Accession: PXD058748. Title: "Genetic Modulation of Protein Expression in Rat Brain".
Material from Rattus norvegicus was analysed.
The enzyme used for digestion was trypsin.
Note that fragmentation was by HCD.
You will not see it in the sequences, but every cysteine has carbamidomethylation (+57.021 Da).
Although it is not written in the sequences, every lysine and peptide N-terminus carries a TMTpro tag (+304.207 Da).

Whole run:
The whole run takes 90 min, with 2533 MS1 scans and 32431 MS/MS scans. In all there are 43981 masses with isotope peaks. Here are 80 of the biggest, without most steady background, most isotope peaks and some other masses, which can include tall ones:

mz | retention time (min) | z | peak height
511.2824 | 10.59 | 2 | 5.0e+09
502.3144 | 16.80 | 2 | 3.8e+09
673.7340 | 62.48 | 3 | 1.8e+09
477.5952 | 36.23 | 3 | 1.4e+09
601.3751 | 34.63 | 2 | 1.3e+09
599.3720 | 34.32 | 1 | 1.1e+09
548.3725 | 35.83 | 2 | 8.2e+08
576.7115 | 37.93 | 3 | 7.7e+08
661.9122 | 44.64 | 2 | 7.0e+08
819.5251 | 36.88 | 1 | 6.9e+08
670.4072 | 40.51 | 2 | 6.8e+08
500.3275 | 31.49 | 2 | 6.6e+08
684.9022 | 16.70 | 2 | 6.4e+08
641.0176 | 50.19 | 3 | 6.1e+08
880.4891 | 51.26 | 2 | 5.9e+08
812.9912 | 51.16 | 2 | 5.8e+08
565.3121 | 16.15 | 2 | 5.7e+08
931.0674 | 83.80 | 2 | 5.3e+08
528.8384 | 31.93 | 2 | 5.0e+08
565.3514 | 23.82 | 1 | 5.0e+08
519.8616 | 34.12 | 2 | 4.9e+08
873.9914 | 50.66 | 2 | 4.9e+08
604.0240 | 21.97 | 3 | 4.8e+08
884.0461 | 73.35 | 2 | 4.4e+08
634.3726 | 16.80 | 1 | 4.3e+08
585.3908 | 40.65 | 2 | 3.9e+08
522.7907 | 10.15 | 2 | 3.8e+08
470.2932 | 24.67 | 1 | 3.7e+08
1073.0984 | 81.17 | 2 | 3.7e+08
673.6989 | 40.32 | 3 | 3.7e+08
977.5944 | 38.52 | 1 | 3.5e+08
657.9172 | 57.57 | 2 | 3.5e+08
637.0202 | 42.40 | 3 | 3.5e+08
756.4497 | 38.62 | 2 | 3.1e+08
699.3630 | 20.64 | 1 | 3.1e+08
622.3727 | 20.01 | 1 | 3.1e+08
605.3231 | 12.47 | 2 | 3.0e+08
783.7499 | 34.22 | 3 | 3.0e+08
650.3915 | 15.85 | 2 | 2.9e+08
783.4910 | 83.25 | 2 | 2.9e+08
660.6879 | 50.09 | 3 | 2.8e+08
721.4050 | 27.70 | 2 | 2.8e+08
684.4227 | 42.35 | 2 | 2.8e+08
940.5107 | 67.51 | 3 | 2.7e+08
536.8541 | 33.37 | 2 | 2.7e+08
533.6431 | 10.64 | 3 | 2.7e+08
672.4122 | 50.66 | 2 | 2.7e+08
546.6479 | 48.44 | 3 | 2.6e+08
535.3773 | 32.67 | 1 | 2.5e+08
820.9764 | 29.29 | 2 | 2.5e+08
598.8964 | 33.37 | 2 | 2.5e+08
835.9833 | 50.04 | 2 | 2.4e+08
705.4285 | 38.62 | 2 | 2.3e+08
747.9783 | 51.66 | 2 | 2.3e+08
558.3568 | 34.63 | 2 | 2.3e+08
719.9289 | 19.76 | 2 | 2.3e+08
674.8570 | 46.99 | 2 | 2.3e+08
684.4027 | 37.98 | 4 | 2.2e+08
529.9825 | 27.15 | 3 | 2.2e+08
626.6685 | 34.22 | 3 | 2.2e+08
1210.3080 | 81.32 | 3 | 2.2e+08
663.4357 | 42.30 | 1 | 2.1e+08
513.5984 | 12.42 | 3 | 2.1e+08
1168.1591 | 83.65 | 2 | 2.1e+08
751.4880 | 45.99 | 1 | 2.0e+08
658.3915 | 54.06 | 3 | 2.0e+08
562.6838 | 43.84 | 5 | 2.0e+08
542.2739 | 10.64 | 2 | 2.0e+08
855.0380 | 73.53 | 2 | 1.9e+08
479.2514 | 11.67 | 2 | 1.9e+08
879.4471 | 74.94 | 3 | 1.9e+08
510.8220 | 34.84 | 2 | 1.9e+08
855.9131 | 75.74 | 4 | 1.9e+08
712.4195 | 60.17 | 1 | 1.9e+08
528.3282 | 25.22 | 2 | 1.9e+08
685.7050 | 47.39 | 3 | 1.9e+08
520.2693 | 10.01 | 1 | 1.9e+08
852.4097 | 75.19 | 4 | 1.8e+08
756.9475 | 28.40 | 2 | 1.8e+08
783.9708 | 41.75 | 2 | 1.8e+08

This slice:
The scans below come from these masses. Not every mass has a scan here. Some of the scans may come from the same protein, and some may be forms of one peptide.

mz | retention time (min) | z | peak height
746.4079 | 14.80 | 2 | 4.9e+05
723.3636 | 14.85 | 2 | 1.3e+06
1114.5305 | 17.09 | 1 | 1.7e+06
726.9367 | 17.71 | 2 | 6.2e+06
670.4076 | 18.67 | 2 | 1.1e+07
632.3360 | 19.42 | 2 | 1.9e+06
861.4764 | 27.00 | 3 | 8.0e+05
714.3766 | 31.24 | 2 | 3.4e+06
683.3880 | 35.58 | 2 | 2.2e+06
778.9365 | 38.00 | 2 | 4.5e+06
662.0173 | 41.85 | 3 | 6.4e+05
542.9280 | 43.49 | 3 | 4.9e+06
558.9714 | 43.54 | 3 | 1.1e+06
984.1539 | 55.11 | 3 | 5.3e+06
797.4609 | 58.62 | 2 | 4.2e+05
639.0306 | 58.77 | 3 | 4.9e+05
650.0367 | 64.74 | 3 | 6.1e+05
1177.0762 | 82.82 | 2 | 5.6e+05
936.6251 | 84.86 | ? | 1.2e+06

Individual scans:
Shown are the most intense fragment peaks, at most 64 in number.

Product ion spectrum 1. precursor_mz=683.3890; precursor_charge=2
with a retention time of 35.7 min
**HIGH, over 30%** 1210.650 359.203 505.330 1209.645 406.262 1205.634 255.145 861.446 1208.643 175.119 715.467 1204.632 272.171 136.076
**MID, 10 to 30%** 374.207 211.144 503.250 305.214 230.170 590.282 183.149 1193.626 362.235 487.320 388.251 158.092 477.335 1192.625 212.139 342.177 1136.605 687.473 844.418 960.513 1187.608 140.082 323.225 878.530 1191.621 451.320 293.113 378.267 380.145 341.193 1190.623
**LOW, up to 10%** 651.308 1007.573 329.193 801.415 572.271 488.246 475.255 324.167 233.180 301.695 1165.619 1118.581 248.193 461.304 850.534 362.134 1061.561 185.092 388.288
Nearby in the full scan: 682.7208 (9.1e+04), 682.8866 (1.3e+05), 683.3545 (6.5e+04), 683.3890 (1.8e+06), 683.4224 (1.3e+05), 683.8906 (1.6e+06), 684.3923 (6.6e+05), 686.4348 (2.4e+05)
Assigned peaks: 136.08 (imm. Y) | 158.09 (y1-NH3) | 175.12 (y1) | 183.15 (int. PI-CO) | 185.09 (int. SP) | 211.14 (int. PI) | 255.15 (y2-NH3) | 272.17 (y2) | 293.11 (int. YE) | 305.21 (whole tag) | 341.19 (y3-H2O) | 342.18 (y3-NH3) | 359.20 (y3) | 362.13 (int. YES-H2O) | 374.21 (int. PIY) | 378.27 (a1) | 380.15 (int. YES) | 406.26 (b1) | 477.34 (a2) | 487.32 (b2-H2O) | 488.25 (y4) | 503.25 (int. PIYE) | 505.33 (b2) | 590.28 (int. PIYES) | 651.31 (y5) | 687.47 (a4) | 715.47 (b4) | 844.42 (y7-NH3) | 850.53 (a5) | 861.45 (y7) | 878.53 (b5) | 960.51 (y8) | 1007.57 (b6)
Possible identities:
#1 TVPIYESPR (0.50)
#2 TVPLYESPR (0.50)
These differ only by I and L, which have the same mass.
Protein: DNA damage-binding protein 1 (Ddb1, Q9ESW0)

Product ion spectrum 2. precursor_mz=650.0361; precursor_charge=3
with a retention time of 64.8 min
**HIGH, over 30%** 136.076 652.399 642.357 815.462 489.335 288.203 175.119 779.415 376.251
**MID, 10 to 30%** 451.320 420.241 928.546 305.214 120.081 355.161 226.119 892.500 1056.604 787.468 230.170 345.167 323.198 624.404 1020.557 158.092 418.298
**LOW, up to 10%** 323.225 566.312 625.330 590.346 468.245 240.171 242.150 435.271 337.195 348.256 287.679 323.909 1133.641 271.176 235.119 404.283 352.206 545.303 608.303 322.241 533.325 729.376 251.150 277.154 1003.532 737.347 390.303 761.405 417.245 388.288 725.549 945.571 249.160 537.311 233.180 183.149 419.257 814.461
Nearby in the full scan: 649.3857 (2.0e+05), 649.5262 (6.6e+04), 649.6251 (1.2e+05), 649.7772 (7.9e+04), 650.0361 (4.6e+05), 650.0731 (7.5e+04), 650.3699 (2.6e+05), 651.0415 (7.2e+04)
Assigned peaks: 136.08 (imm. Y) | 158.09 (y1-NH3) | 175.12 (y1) | 226.12 (int. PQ) | 235.12 (int. HP) | 242.15 (int. LQ) | 249.16 (int. LY-CO) | 251.15 (int. IH) | 271.18 (y2-NH3) | 277.15 (int. LY) | 288.20 (y2) | 305.21 (whole tag) | 348.26 (a1) | 355.16 (int. PQE) | 376.25 (b1) | 417.25 (y3) | 468.25 (int. PQEL) | 489.34 (b2) | 545.30 (y4) | 624.40 (a3) | 625.33 (y5-NH3) | 642.36 (y5) | 652.40 (b3) | 761.41 (y6-H2O) | 779.42 (y6) | 787.47 (a4) | 815.46 (b4) | 892.50 (y7) | 928.55 (b5) | 1003.53 (y8-NH3) | 1020.56 (y8) | 1056.60 (b6) | 1133.64 (y9)
Possible identities:
#1 ALYYLQIHPQELR (0.99)
Protein: DNA damage-binding protein 1 (Ddb1, Q9ESW0)

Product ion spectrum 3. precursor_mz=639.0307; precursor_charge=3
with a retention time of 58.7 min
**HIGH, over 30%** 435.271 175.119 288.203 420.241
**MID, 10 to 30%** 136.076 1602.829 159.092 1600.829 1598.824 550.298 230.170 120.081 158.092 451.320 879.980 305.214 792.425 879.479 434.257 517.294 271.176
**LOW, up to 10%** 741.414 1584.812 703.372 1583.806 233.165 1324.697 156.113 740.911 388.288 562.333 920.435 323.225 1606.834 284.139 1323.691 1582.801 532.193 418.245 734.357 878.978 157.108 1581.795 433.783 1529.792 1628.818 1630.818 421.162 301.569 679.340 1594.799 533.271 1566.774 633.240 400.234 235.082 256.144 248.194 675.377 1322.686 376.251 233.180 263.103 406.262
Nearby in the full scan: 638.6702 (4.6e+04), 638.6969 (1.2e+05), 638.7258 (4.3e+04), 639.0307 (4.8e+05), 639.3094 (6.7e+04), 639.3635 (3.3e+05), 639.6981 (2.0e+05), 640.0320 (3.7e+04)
Assigned peaks: 120.08 (imm. F) | 157.11 (y1-H2O) | 158.09 (y1-NH3) | 175.12 (y1) | 263.10 (int. DF) | 271.18 (y2-NH3) | 288.20 (y2) | 305.21 (whole tag) | 406.26 (a1) | 418.25 (y3-NH3) | 433.78 (b2++) | 434.26 (b1) | 435.27 (y3) | 533.27 (y4-NH3) | 550.30 (y4) | 562.33 (b4++) | 679.34 (y5) | 740.91 (b7++) | 741.41 (y9++) | 792.43 (y6)
Possible identities:
#1 EKQELEDFLR (0.99)
Protein: Rab GTPase-binding effector protein 1 (Rabep1, O35550)

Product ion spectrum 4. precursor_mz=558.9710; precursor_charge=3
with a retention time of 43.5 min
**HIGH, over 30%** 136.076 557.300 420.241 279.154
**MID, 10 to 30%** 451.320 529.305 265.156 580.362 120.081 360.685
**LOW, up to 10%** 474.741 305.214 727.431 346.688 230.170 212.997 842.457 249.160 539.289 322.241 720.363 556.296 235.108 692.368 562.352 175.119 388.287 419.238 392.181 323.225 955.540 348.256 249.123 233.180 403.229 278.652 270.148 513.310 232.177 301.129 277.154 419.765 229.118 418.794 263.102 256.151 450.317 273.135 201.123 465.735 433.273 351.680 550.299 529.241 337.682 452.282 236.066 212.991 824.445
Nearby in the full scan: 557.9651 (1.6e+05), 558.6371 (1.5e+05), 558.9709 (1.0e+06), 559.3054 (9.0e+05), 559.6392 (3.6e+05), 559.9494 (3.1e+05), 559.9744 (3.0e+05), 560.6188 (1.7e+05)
Assigned peaks: 120.08 (imm. F) | 136.08 (imm. Y) | 201.12 (int. LD-CO) | 229.12 (int. LD) | 235.11 (int. DF-CO) | 249.16 (int. YL-CO) | 263.10 (int. DF) | 270.15 (b2-H2O++) | 273.14 (int. HY-CO) | 277.15 (int. YL) | 279.15 (b2++) | 301.13 (int. HY) | 305.21 (whole tag) | 351.68 (b3-H2O++) | 360.69 (b3++) | 392.18 (int. YLD) | 420.24 (b1) | 451.32 (y1) | 465.74 (b5-H2O++) | 474.74 (b5++) | 529.24 (int. HYLD) | 529.31 (a2) | 539.29 (b2-H2O) | 557.30 (b2) | 562.35 (y2-H2O) | 580.36 (y2) | 692.37 (a3) | 720.36 (b3) | 727.43 (y3) | 824.45 (y4-H2O) | 842.46 (y4) | 955.54 (y5)
Possible identities:
#1 DHYLDFEK (0.99)
Protein: Pleckstrin and Sec7 domain containing 3 (Psd3, A0A8I5Y8H6)

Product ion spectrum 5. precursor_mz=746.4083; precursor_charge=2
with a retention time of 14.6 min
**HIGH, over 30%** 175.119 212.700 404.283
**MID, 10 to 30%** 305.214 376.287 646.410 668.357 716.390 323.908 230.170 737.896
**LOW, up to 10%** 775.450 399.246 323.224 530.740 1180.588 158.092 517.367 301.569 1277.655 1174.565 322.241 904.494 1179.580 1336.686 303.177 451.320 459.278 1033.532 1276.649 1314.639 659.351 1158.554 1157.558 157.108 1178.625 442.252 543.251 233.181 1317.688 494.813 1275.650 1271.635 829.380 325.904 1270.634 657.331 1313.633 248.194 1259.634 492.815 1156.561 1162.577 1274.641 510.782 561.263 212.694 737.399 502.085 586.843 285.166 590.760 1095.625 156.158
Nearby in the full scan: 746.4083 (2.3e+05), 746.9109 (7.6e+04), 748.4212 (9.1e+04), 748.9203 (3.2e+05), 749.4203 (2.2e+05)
Assigned peaks: 157.11 (y1-H2O) | 158.09 (y1-NH3) | 175.12 (y1) | 305.21 (whole tag) | 376.29 (a1) | 404.28 (b1) | 442.25 (y3-NH3) | 459.28 (y3) | 517.37 (b2) | 543.25 (int. EEQR) | 646.41 (b3) | 659.35 (b8++) | 737.40 (precursor-H2O++) | 737.90 (precursor-NH3++) | 775.45 (b4) | 829.38 (y6-NH3) | 904.49 (b5) | 1033.53 (b6) | 1317.69 (b8)
Possible identities:
#1 VLEEEEQRR (0.98)
Protein: Non-muscle caldesmon (Cald1, Q62736)

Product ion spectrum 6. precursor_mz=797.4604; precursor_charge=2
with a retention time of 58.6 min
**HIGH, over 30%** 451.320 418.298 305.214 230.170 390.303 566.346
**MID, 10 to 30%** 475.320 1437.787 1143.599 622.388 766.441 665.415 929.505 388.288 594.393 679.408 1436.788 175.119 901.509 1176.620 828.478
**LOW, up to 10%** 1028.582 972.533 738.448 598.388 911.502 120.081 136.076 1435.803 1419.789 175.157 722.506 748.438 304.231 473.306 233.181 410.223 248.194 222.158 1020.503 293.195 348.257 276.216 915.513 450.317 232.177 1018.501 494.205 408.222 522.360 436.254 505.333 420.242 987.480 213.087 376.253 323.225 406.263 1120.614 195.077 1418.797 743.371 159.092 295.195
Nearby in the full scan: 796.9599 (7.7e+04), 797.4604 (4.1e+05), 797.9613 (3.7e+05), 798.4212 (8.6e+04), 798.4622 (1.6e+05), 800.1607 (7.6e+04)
Assigned peaks: 120.08 (imm. F) | 136.08 (imm. Y) | 305.21 (whole tag) | 390.30 (a1) | 418.30 (b1) | 451.32 (y1) | 475.32 (b2) | 566.35 (y2) | 594.39 (a3) | 622.39 (b3) | 665.42 (y3) | 679.41 (b4) | 738.45 (a5) | 748.44 (b5-H2O) | 766.44 (b5) | 828.48 (y4) | 901.51 (a6) | 911.50 (b6-H2O) | 915.51 (y5) | 929.51 (b6) | 972.53 (y6) | 1028.58 (b7) | 1143.60 (b8) | 1176.62 (y8)
Possible identities:
#1 LGFGSYVDK (0.99)
Protein: Integrin beta (Itgb8, A0ABK0L719)

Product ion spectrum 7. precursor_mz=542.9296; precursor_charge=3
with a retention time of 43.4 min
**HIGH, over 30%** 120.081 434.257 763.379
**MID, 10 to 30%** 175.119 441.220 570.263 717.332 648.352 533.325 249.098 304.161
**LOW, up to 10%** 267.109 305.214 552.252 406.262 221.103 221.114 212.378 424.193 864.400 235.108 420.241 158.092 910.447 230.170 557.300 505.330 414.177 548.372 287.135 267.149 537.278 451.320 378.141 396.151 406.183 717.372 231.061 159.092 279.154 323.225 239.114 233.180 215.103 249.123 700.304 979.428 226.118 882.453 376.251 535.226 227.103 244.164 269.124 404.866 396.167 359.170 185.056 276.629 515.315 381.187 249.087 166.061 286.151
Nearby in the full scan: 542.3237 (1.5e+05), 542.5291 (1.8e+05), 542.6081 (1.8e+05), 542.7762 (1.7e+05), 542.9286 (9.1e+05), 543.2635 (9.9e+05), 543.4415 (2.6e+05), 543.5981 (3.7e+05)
Assigned peaks: 120.08 (imm. F) | 158.09 (y1-NH3) | 175.12 (y1) | 215.10 (int. VD) | 221.11 (y3++) | 231.06 (int. DD) | 239.11 (int. EH-CO) | 249.10 (int. EH-H2O) | 267.11 (int. EH) | 276.63 (y4-H2O++) | 286.15 (y2-H2O) | 287.14 (y2-NH3) | 304.16 (y2) | 305.21 (whole tag) | 359.17 (y5++) | 378.14 (int. EHE-H2O) | 396.15 (int. EHE) | 396.17 (int. FEH-H2O) | 406.26 (a1) | 414.18 (int. FEH) | 424.19 (y3-NH3) | 434.26 (b1) | 441.22 (y3) | 505.33 (a2) | 515.32 (b2-H2O) | 533.33 (b2) | 552.25 (y4-H2O) | 570.26 (y4) | 648.35 (b3) | 700.30 (y5-NH3) | 717.33 (y5) | 763.38 (b4) | 864.40 (y6) | 882.45 (a5) | 910.45 (b5) | 979.43 (y7)
Possible identities:
#1 EVDDFFEHER (0.99)
Protein: Sorting nexin (Snx32, F1LU14)

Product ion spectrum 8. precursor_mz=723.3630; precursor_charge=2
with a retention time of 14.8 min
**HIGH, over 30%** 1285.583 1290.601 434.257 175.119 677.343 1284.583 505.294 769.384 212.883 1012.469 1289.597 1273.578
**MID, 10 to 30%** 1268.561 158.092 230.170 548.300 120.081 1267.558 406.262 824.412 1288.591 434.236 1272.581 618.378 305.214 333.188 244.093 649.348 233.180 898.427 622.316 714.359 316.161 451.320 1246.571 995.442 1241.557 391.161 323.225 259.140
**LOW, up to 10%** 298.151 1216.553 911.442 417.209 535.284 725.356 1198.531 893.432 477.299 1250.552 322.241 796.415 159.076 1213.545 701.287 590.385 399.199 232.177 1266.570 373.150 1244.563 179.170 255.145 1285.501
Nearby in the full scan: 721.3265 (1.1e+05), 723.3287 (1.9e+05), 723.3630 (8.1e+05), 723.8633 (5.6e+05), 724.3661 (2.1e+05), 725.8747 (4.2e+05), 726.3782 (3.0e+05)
Assigned peaks: 120.08 (imm. F) | 158.09 (y1-NH3) | 159.08 (int. TG) | 175.12 (y1) | 244.09 (int. NE) | 259.14 (y2-NH3) | 305.21 (whole tag) | 316.16 (y3-NH3) | 333.19 (y3) | 373.15 (int. NEF-H2O) | 391.16 (int. NEF) | 406.26 (a1) | 417.21 (y4-NH3) | 434.24 (y4) | 434.26 (b1) | 535.28 (y5) | 548.30 (b2) | 622.32 (y6) | 649.35 (a3) | 677.34 (b3) | 714.36 (precursor-H2O++) | 769.38 (y7) | 796.42 (a4) | 824.41 (b4) | 893.43 (b5-H2O) | 898.43 (y8) | 911.44 (b5) | 995.44 (y9-NH3) | 1012.47 (y9)
Possible identities:
#1 ENEFSTTGTR (0.99)
Protein: Zinc finger protein 638 (Zfp638, A0ABK0LYF2)

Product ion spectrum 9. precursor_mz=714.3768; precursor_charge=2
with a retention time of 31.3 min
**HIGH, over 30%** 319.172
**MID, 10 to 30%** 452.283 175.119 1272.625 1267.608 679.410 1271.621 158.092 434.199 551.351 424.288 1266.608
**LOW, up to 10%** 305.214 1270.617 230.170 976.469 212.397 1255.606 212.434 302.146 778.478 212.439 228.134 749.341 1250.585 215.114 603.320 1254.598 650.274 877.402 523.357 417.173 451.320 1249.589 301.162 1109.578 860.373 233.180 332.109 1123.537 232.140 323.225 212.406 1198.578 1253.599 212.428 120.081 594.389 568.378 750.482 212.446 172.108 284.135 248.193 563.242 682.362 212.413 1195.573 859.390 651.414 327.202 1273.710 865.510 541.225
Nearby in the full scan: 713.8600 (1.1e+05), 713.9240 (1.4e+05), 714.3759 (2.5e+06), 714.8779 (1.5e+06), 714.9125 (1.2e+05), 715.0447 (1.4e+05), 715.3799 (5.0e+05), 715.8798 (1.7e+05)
Assigned peaks: 120.08 (imm. F) | 158.09 (y1-NH3) | 175.12 (y1) | 215.11 (y2-NH3) | 228.13 (int. VQ) | 232.14 (y2) | 301.16 (y3-H2O) | 302.15 (y3-NH3) | 305.21 (whole tag) | 319.17 (y3) | 327.20 (int. VQV) | 332.11 (int. SED) | 417.17 (y4-NH3) | 424.29 (a1) | 434.20 (y4) | 452.28 (b1) | 523.36 (a2) | 551.35 (b2) | 563.24 (y5) | 650.27 (y6) | 651.41 (a3) | 679.41 (b3) | 749.34 (y7) | 750.48 (a4) | 778.48 (b4) | 859.39 (y8-H2O) | 860.37 (y8-NH3) | 865.51 (b5) | 877.40 (y8) | 976.47 (y9) | 1109.58 (b7)
Possible identities:
#1 FVQVSEDSGR (0.99)
Protein: SLIT-ROBO Rho GTPase-activating protein 2 (Srgap2, D4A208)

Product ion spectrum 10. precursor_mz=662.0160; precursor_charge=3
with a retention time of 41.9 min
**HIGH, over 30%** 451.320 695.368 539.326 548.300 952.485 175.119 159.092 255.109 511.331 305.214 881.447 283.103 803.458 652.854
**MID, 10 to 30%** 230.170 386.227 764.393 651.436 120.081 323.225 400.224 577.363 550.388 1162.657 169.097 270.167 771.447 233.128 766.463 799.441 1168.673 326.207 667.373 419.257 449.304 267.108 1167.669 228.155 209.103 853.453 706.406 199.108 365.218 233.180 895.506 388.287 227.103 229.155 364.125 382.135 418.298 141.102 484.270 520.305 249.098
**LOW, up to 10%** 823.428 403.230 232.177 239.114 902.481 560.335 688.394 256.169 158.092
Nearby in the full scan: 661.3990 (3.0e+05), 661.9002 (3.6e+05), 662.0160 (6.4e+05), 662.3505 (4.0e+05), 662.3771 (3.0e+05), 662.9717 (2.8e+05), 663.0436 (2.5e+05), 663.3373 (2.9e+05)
Assigned peaks: 120.08 (imm. F) | 159.09 (imm. W) | 305.21 (whole tag) | 364.13 (int. HED-H2O) | 382.14 (int. HED) | 419.26 (b1) | 451.32 (y1) | 520.31 (a2) | 548.30 (b2) | 550.39 (y2) | 651.44 (y3) | 667.37 (a3) | 695.37 (b3) | 766.46 (y4) | 853.45 (a4) | 881.45 (b4) | 895.51 (y5) | 952.49 (b5)
Possible identities:
#1 NEFWAHEDTVK (0.99)
Protein: ArfGAP with RhoGAP domain, ankyrin repeat and PH domain 2 (Arap2, A0ABK0LIB6)

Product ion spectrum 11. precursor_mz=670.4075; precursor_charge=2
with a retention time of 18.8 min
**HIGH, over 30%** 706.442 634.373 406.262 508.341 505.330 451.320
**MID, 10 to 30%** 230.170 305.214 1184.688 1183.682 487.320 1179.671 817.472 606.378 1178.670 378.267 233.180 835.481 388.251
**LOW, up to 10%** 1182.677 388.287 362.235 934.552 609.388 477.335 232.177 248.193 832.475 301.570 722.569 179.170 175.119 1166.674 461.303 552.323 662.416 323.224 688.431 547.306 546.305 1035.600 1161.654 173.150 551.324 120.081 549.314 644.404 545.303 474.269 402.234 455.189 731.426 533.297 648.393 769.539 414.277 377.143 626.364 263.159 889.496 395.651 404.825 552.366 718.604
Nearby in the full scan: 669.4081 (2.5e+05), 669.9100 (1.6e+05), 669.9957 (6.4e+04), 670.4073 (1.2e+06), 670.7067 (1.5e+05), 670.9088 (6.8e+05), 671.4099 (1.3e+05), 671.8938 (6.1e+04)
Assigned peaks: 305.21 (whole tag) | 378.27 (a1) | 406.26 (b1) | 451.32 (y1) | 477.34 (a2) | 487.32 (b2-H2O) | 505.33 (b2) | 508.34 (y2) | 606.38 (a3) | 609.39 (y3) | 634.37 (b3) | 688.43 (y4-H2O) | 706.44 (y4) | 731.43 (b4) | 817.47 (y5-H2O) | 832.48 (b5) | 835.48 (y5) | 889.50 (b6) | 934.55 (y6)
Possible identities:
#1 TVEPTGK (0.99)
Protein: Ro60, Y RNA binding protein (Ro60, A0ABK0LK12)

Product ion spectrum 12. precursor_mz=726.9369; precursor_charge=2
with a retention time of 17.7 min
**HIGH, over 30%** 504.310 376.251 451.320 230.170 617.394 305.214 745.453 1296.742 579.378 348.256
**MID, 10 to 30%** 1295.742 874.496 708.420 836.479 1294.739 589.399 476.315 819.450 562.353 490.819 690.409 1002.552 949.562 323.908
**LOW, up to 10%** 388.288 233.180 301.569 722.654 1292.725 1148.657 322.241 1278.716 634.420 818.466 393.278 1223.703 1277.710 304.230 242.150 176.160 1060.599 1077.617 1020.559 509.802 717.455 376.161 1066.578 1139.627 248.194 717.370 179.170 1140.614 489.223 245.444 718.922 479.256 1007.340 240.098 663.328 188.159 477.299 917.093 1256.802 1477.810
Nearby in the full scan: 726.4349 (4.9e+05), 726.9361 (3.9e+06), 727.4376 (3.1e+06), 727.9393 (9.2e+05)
Assigned peaks: 242.15 (int. QI) | 305.21 (whole tag) | 348.26 (a1) | 376.25 (b1) | 451.32 (y1) | 476.32 (a2) | 504.31 (b2) | 562.35 (y2-NH3) | 579.38 (y2) | 589.40 (a3) | 617.39 (b3) | 690.41 (y3-H2O) | 708.42 (y3) | 717.46 (a4) | 745.45 (b4) | 818.47 (y4-H2O) | 819.45 (y4-NH3) | 836.48 (y4) | 874.50 (b5) | 949.56 (y5) | 1002.55 (b6) | 1060.60 (y6-NH3) | 1077.62 (y6)
Possible identities:
#1 AQIQEQK (0.99)
Protein: Microtubule-actin cross-linking factor 1 (Macf1, D3ZHV2)

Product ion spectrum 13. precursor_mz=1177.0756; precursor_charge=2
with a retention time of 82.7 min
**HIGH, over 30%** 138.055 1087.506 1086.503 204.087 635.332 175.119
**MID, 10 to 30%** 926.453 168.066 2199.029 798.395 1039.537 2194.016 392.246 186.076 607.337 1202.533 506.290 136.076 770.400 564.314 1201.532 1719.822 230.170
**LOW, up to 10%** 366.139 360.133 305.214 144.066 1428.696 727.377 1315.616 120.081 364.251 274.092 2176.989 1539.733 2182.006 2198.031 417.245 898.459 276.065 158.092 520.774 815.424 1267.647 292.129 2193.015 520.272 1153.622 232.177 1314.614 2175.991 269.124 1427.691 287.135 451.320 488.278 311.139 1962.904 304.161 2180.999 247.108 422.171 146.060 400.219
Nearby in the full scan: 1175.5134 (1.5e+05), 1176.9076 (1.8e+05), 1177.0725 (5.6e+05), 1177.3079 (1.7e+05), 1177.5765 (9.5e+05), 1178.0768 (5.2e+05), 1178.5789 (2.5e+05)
Assigned peaks: 120.08 (imm. F) | 136.08 (imm. Y) | 158.09 (y1-NH3) | 175.12 (y1) | 287.14 (y2-NH3) | 304.16 (y2) | 305.21 (whole tag) | 360.13 (int. CAQ) | 364.25 (a1) | 392.25 (b1) | 400.22 (y3-NH3) | 417.25 (y3) | 488.28 (b2-H2O) | 506.29 (b2) | 564.31 (y4) | 607.34 (a3) | 635.33 (b3) | 727.38 (y5) | 770.40 (a4) | 798.40 (b4) | 898.46 (a5) | 926.45 (b5) | 1039.54 (b6) | 1086.50 (y8) | 1087.51 (y8 13C) | 1201.53 (y9) | 1202.53 (y9 13C) | 1267.65 (b8) | 1314.61 (y10) | 1427.69 (b9)
Possible identities:
#1 SNEYQLIDCAQYFLER (0.99)
Protein: Guanine nucleotide-binding protein G(olf) subunit alpha (Gnal, P38406)

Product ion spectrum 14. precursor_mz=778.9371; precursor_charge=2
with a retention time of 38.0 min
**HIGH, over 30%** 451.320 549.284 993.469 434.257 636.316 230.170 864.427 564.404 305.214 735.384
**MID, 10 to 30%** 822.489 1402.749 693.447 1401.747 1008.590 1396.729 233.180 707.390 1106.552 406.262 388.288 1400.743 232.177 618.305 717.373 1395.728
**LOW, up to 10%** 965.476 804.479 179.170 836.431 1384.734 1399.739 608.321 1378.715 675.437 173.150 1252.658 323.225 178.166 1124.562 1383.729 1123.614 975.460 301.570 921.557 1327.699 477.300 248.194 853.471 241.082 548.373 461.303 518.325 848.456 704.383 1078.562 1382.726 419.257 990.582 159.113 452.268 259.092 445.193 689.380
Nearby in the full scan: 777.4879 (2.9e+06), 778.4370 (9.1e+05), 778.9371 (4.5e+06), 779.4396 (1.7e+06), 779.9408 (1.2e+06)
Assigned peaks: 241.08 (int. EE-H2O) | 259.09 (int. EE) | 305.21 (whole tag) | 406.26 (a1) | 434.26 (b1) | 445.19 (int. SVEE) | 451.32 (y1) | 549.28 (b2) | 564.40 (y2) | 608.32 (a3) | 618.31 (b3-H2O) | 636.32 (b3) | 675.44 (y3-H2O) | 693.45 (y3) | 707.39 (a4) | 717.37 (b4-H2O) | 735.38 (b4) | 804.48 (y4-H2O) | 822.49 (y4) | 836.43 (a5) | 864.43 (b5) | 921.56 (y5) | 965.48 (a6) | 975.46 (b6-H2O) | 990.58 (y6-H2O) | 993.47 (b6) | 1008.59 (y6) | 1078.56 (a7) | 1106.55 (b7) | 1123.61 (y7)
Possible identities:
#1 EDSVEELK (0.99)
Protein: RNA polymerase II-associated protein 3 (Rpap3, Q68FQ7)

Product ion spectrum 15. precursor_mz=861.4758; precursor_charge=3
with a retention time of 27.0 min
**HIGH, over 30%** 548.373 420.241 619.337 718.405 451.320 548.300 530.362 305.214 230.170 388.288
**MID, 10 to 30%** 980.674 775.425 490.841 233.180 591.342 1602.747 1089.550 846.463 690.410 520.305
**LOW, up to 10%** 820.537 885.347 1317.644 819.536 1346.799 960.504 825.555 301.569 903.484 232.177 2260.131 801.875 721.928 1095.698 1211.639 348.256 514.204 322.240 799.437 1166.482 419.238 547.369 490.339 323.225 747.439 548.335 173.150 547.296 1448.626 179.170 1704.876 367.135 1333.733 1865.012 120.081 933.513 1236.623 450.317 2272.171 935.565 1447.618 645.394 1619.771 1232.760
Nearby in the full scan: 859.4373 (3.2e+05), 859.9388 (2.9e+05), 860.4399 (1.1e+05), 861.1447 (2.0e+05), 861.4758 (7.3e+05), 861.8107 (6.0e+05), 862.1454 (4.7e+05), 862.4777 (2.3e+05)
Assigned peaks: 120.08 (imm. F) | 305.21 (whole tag) | 367.14 (int. GGHD) | 420.24 (b1) | 451.32 (y1) | 490.84 (y3++) | 520.31 (a2) | 530.36 (y2-H2O) | 548.30 (b2) | 548.34 (int. DK) | 548.37 (y2) | 591.34 (a3) | 619.34 (b3) | 645.39 (y6++) | 690.41 (a4) | 718.41 (b4) | 747.44 (y8++) | 775.43 (b5) | 801.88 (b14++) | 846.46 (b6) | 903.48 (b7) | 960.50 (b8) | 980.67 (y3) | 1089.55 (b9) | 1095.70 (y4) | 1232.76 (y5) | 1236.62 (b10) | 1346.80 (y7) | 1602.75 (b14) | 1865.01 (y13)
Possible identities:
#1 DQAVGAGGEFGGHDKPK (0.99)
Protein: Vesicular inhibitory amino acid transporter (Slc32a1, O35458)

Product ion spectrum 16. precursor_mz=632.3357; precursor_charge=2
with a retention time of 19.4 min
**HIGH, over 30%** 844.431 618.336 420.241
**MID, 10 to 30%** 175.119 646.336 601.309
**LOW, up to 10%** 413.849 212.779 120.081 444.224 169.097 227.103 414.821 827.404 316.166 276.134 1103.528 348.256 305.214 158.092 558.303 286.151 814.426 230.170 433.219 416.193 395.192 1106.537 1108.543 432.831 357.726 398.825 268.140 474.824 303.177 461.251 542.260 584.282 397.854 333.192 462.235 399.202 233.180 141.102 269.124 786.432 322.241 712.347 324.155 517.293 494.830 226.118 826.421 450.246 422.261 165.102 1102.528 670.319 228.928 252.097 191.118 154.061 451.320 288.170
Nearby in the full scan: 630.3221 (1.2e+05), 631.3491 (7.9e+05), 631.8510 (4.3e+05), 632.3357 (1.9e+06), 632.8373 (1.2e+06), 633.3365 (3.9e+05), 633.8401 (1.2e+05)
Assigned peaks: 120.08 (imm. F) | 141.10 (int. PA-CO) | 158.09 (y1-NH3) | 169.10 (int. PA) | 175.12 (y1) | 227.10 (int. PE) | 276.13 (int. FQ) | 286.15 (y2-NH3) | 303.18 (y2) | 305.21 (whole tag) | 316.17 (int. PAF) | 324.16 (int. PEP) | 395.19 (int. PEPA) | 420.24 (b1) | 433.22 (y3-NH3) | 444.22 (int. PAFQ) | 450.25 (y3) | 517.29 (b2) | 542.26 (int. PEPAF) | 601.31 (y5-NH3) | 618.34 (y5) | 646.34 (b3) | 670.32 (int. PEPAFQ) | 786.43 (a5) | 814.43 (b5) | 826.42 (y7-H2O) | 827.40 (y7-NH3) | 844.43 (y7)
Possible identities:
#1 DPEPAFQR (0.99)
Protein: SLIT-ROBO Rho GTPase-activating protein 2 (Srgap2, D4A208)

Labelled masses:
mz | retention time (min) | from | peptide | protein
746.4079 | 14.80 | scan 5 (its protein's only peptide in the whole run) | VLEEEEQRR | Cald1 (rests on one peptide)
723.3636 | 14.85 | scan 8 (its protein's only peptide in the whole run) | ENEFSTTGTR | Zfp638 (rests on one peptide)
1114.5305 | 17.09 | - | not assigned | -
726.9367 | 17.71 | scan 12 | AQIQEQK | Macf1
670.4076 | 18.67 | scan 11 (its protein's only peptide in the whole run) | TVEPTGK | Ro60 (rests on one peptide)
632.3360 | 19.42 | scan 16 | DPEPAFQR | Srgap2
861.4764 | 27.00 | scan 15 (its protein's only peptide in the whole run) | DQAVGAGGEFGGHDKPK | Slc32a1 (rests on one peptide)
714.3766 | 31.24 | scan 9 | FVQVSEDSGR | Srgap2
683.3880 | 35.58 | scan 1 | TVPIYESPR (I or L uncertain) | Ddb1
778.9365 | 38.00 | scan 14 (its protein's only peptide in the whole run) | EDSVEELK | Rpap3 (rests on one peptide)
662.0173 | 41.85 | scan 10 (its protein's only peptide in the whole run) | NEFWAHEDTVK | Arap2 (rests on one peptide)
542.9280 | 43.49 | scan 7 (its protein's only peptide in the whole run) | EVDDFFEHER | Snx32 (rests on one peptide)
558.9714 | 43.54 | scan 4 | DHYLDFEK | Psd3
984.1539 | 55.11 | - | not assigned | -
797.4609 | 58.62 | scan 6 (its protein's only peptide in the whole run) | LGFGSYVDK | Itgb8 (rests on one peptide)
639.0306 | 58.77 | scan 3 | EKQELEDFLR | Rabep1
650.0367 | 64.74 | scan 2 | ALYYLQIHPQELR | Ddb1
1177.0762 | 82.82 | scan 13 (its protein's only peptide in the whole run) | SNEYQLIDCAQYFLER | Gnal (rests on one peptide)
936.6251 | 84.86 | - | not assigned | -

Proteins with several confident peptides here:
- Scans 1 and 2: 2 peptides of DNA damage-binding protein 1 (Ddb1, Q9ESW0). These scans cover residues 515-527 and 714-722 of its 1140 residues.
- Scans 9 and 16: 2 peptides of SLIT-ROBO Rho GTPase-activating protein 2 (Srgap2, D4A208). These scans cover residues 128-137 and 1003-1010 of its 1071 residues.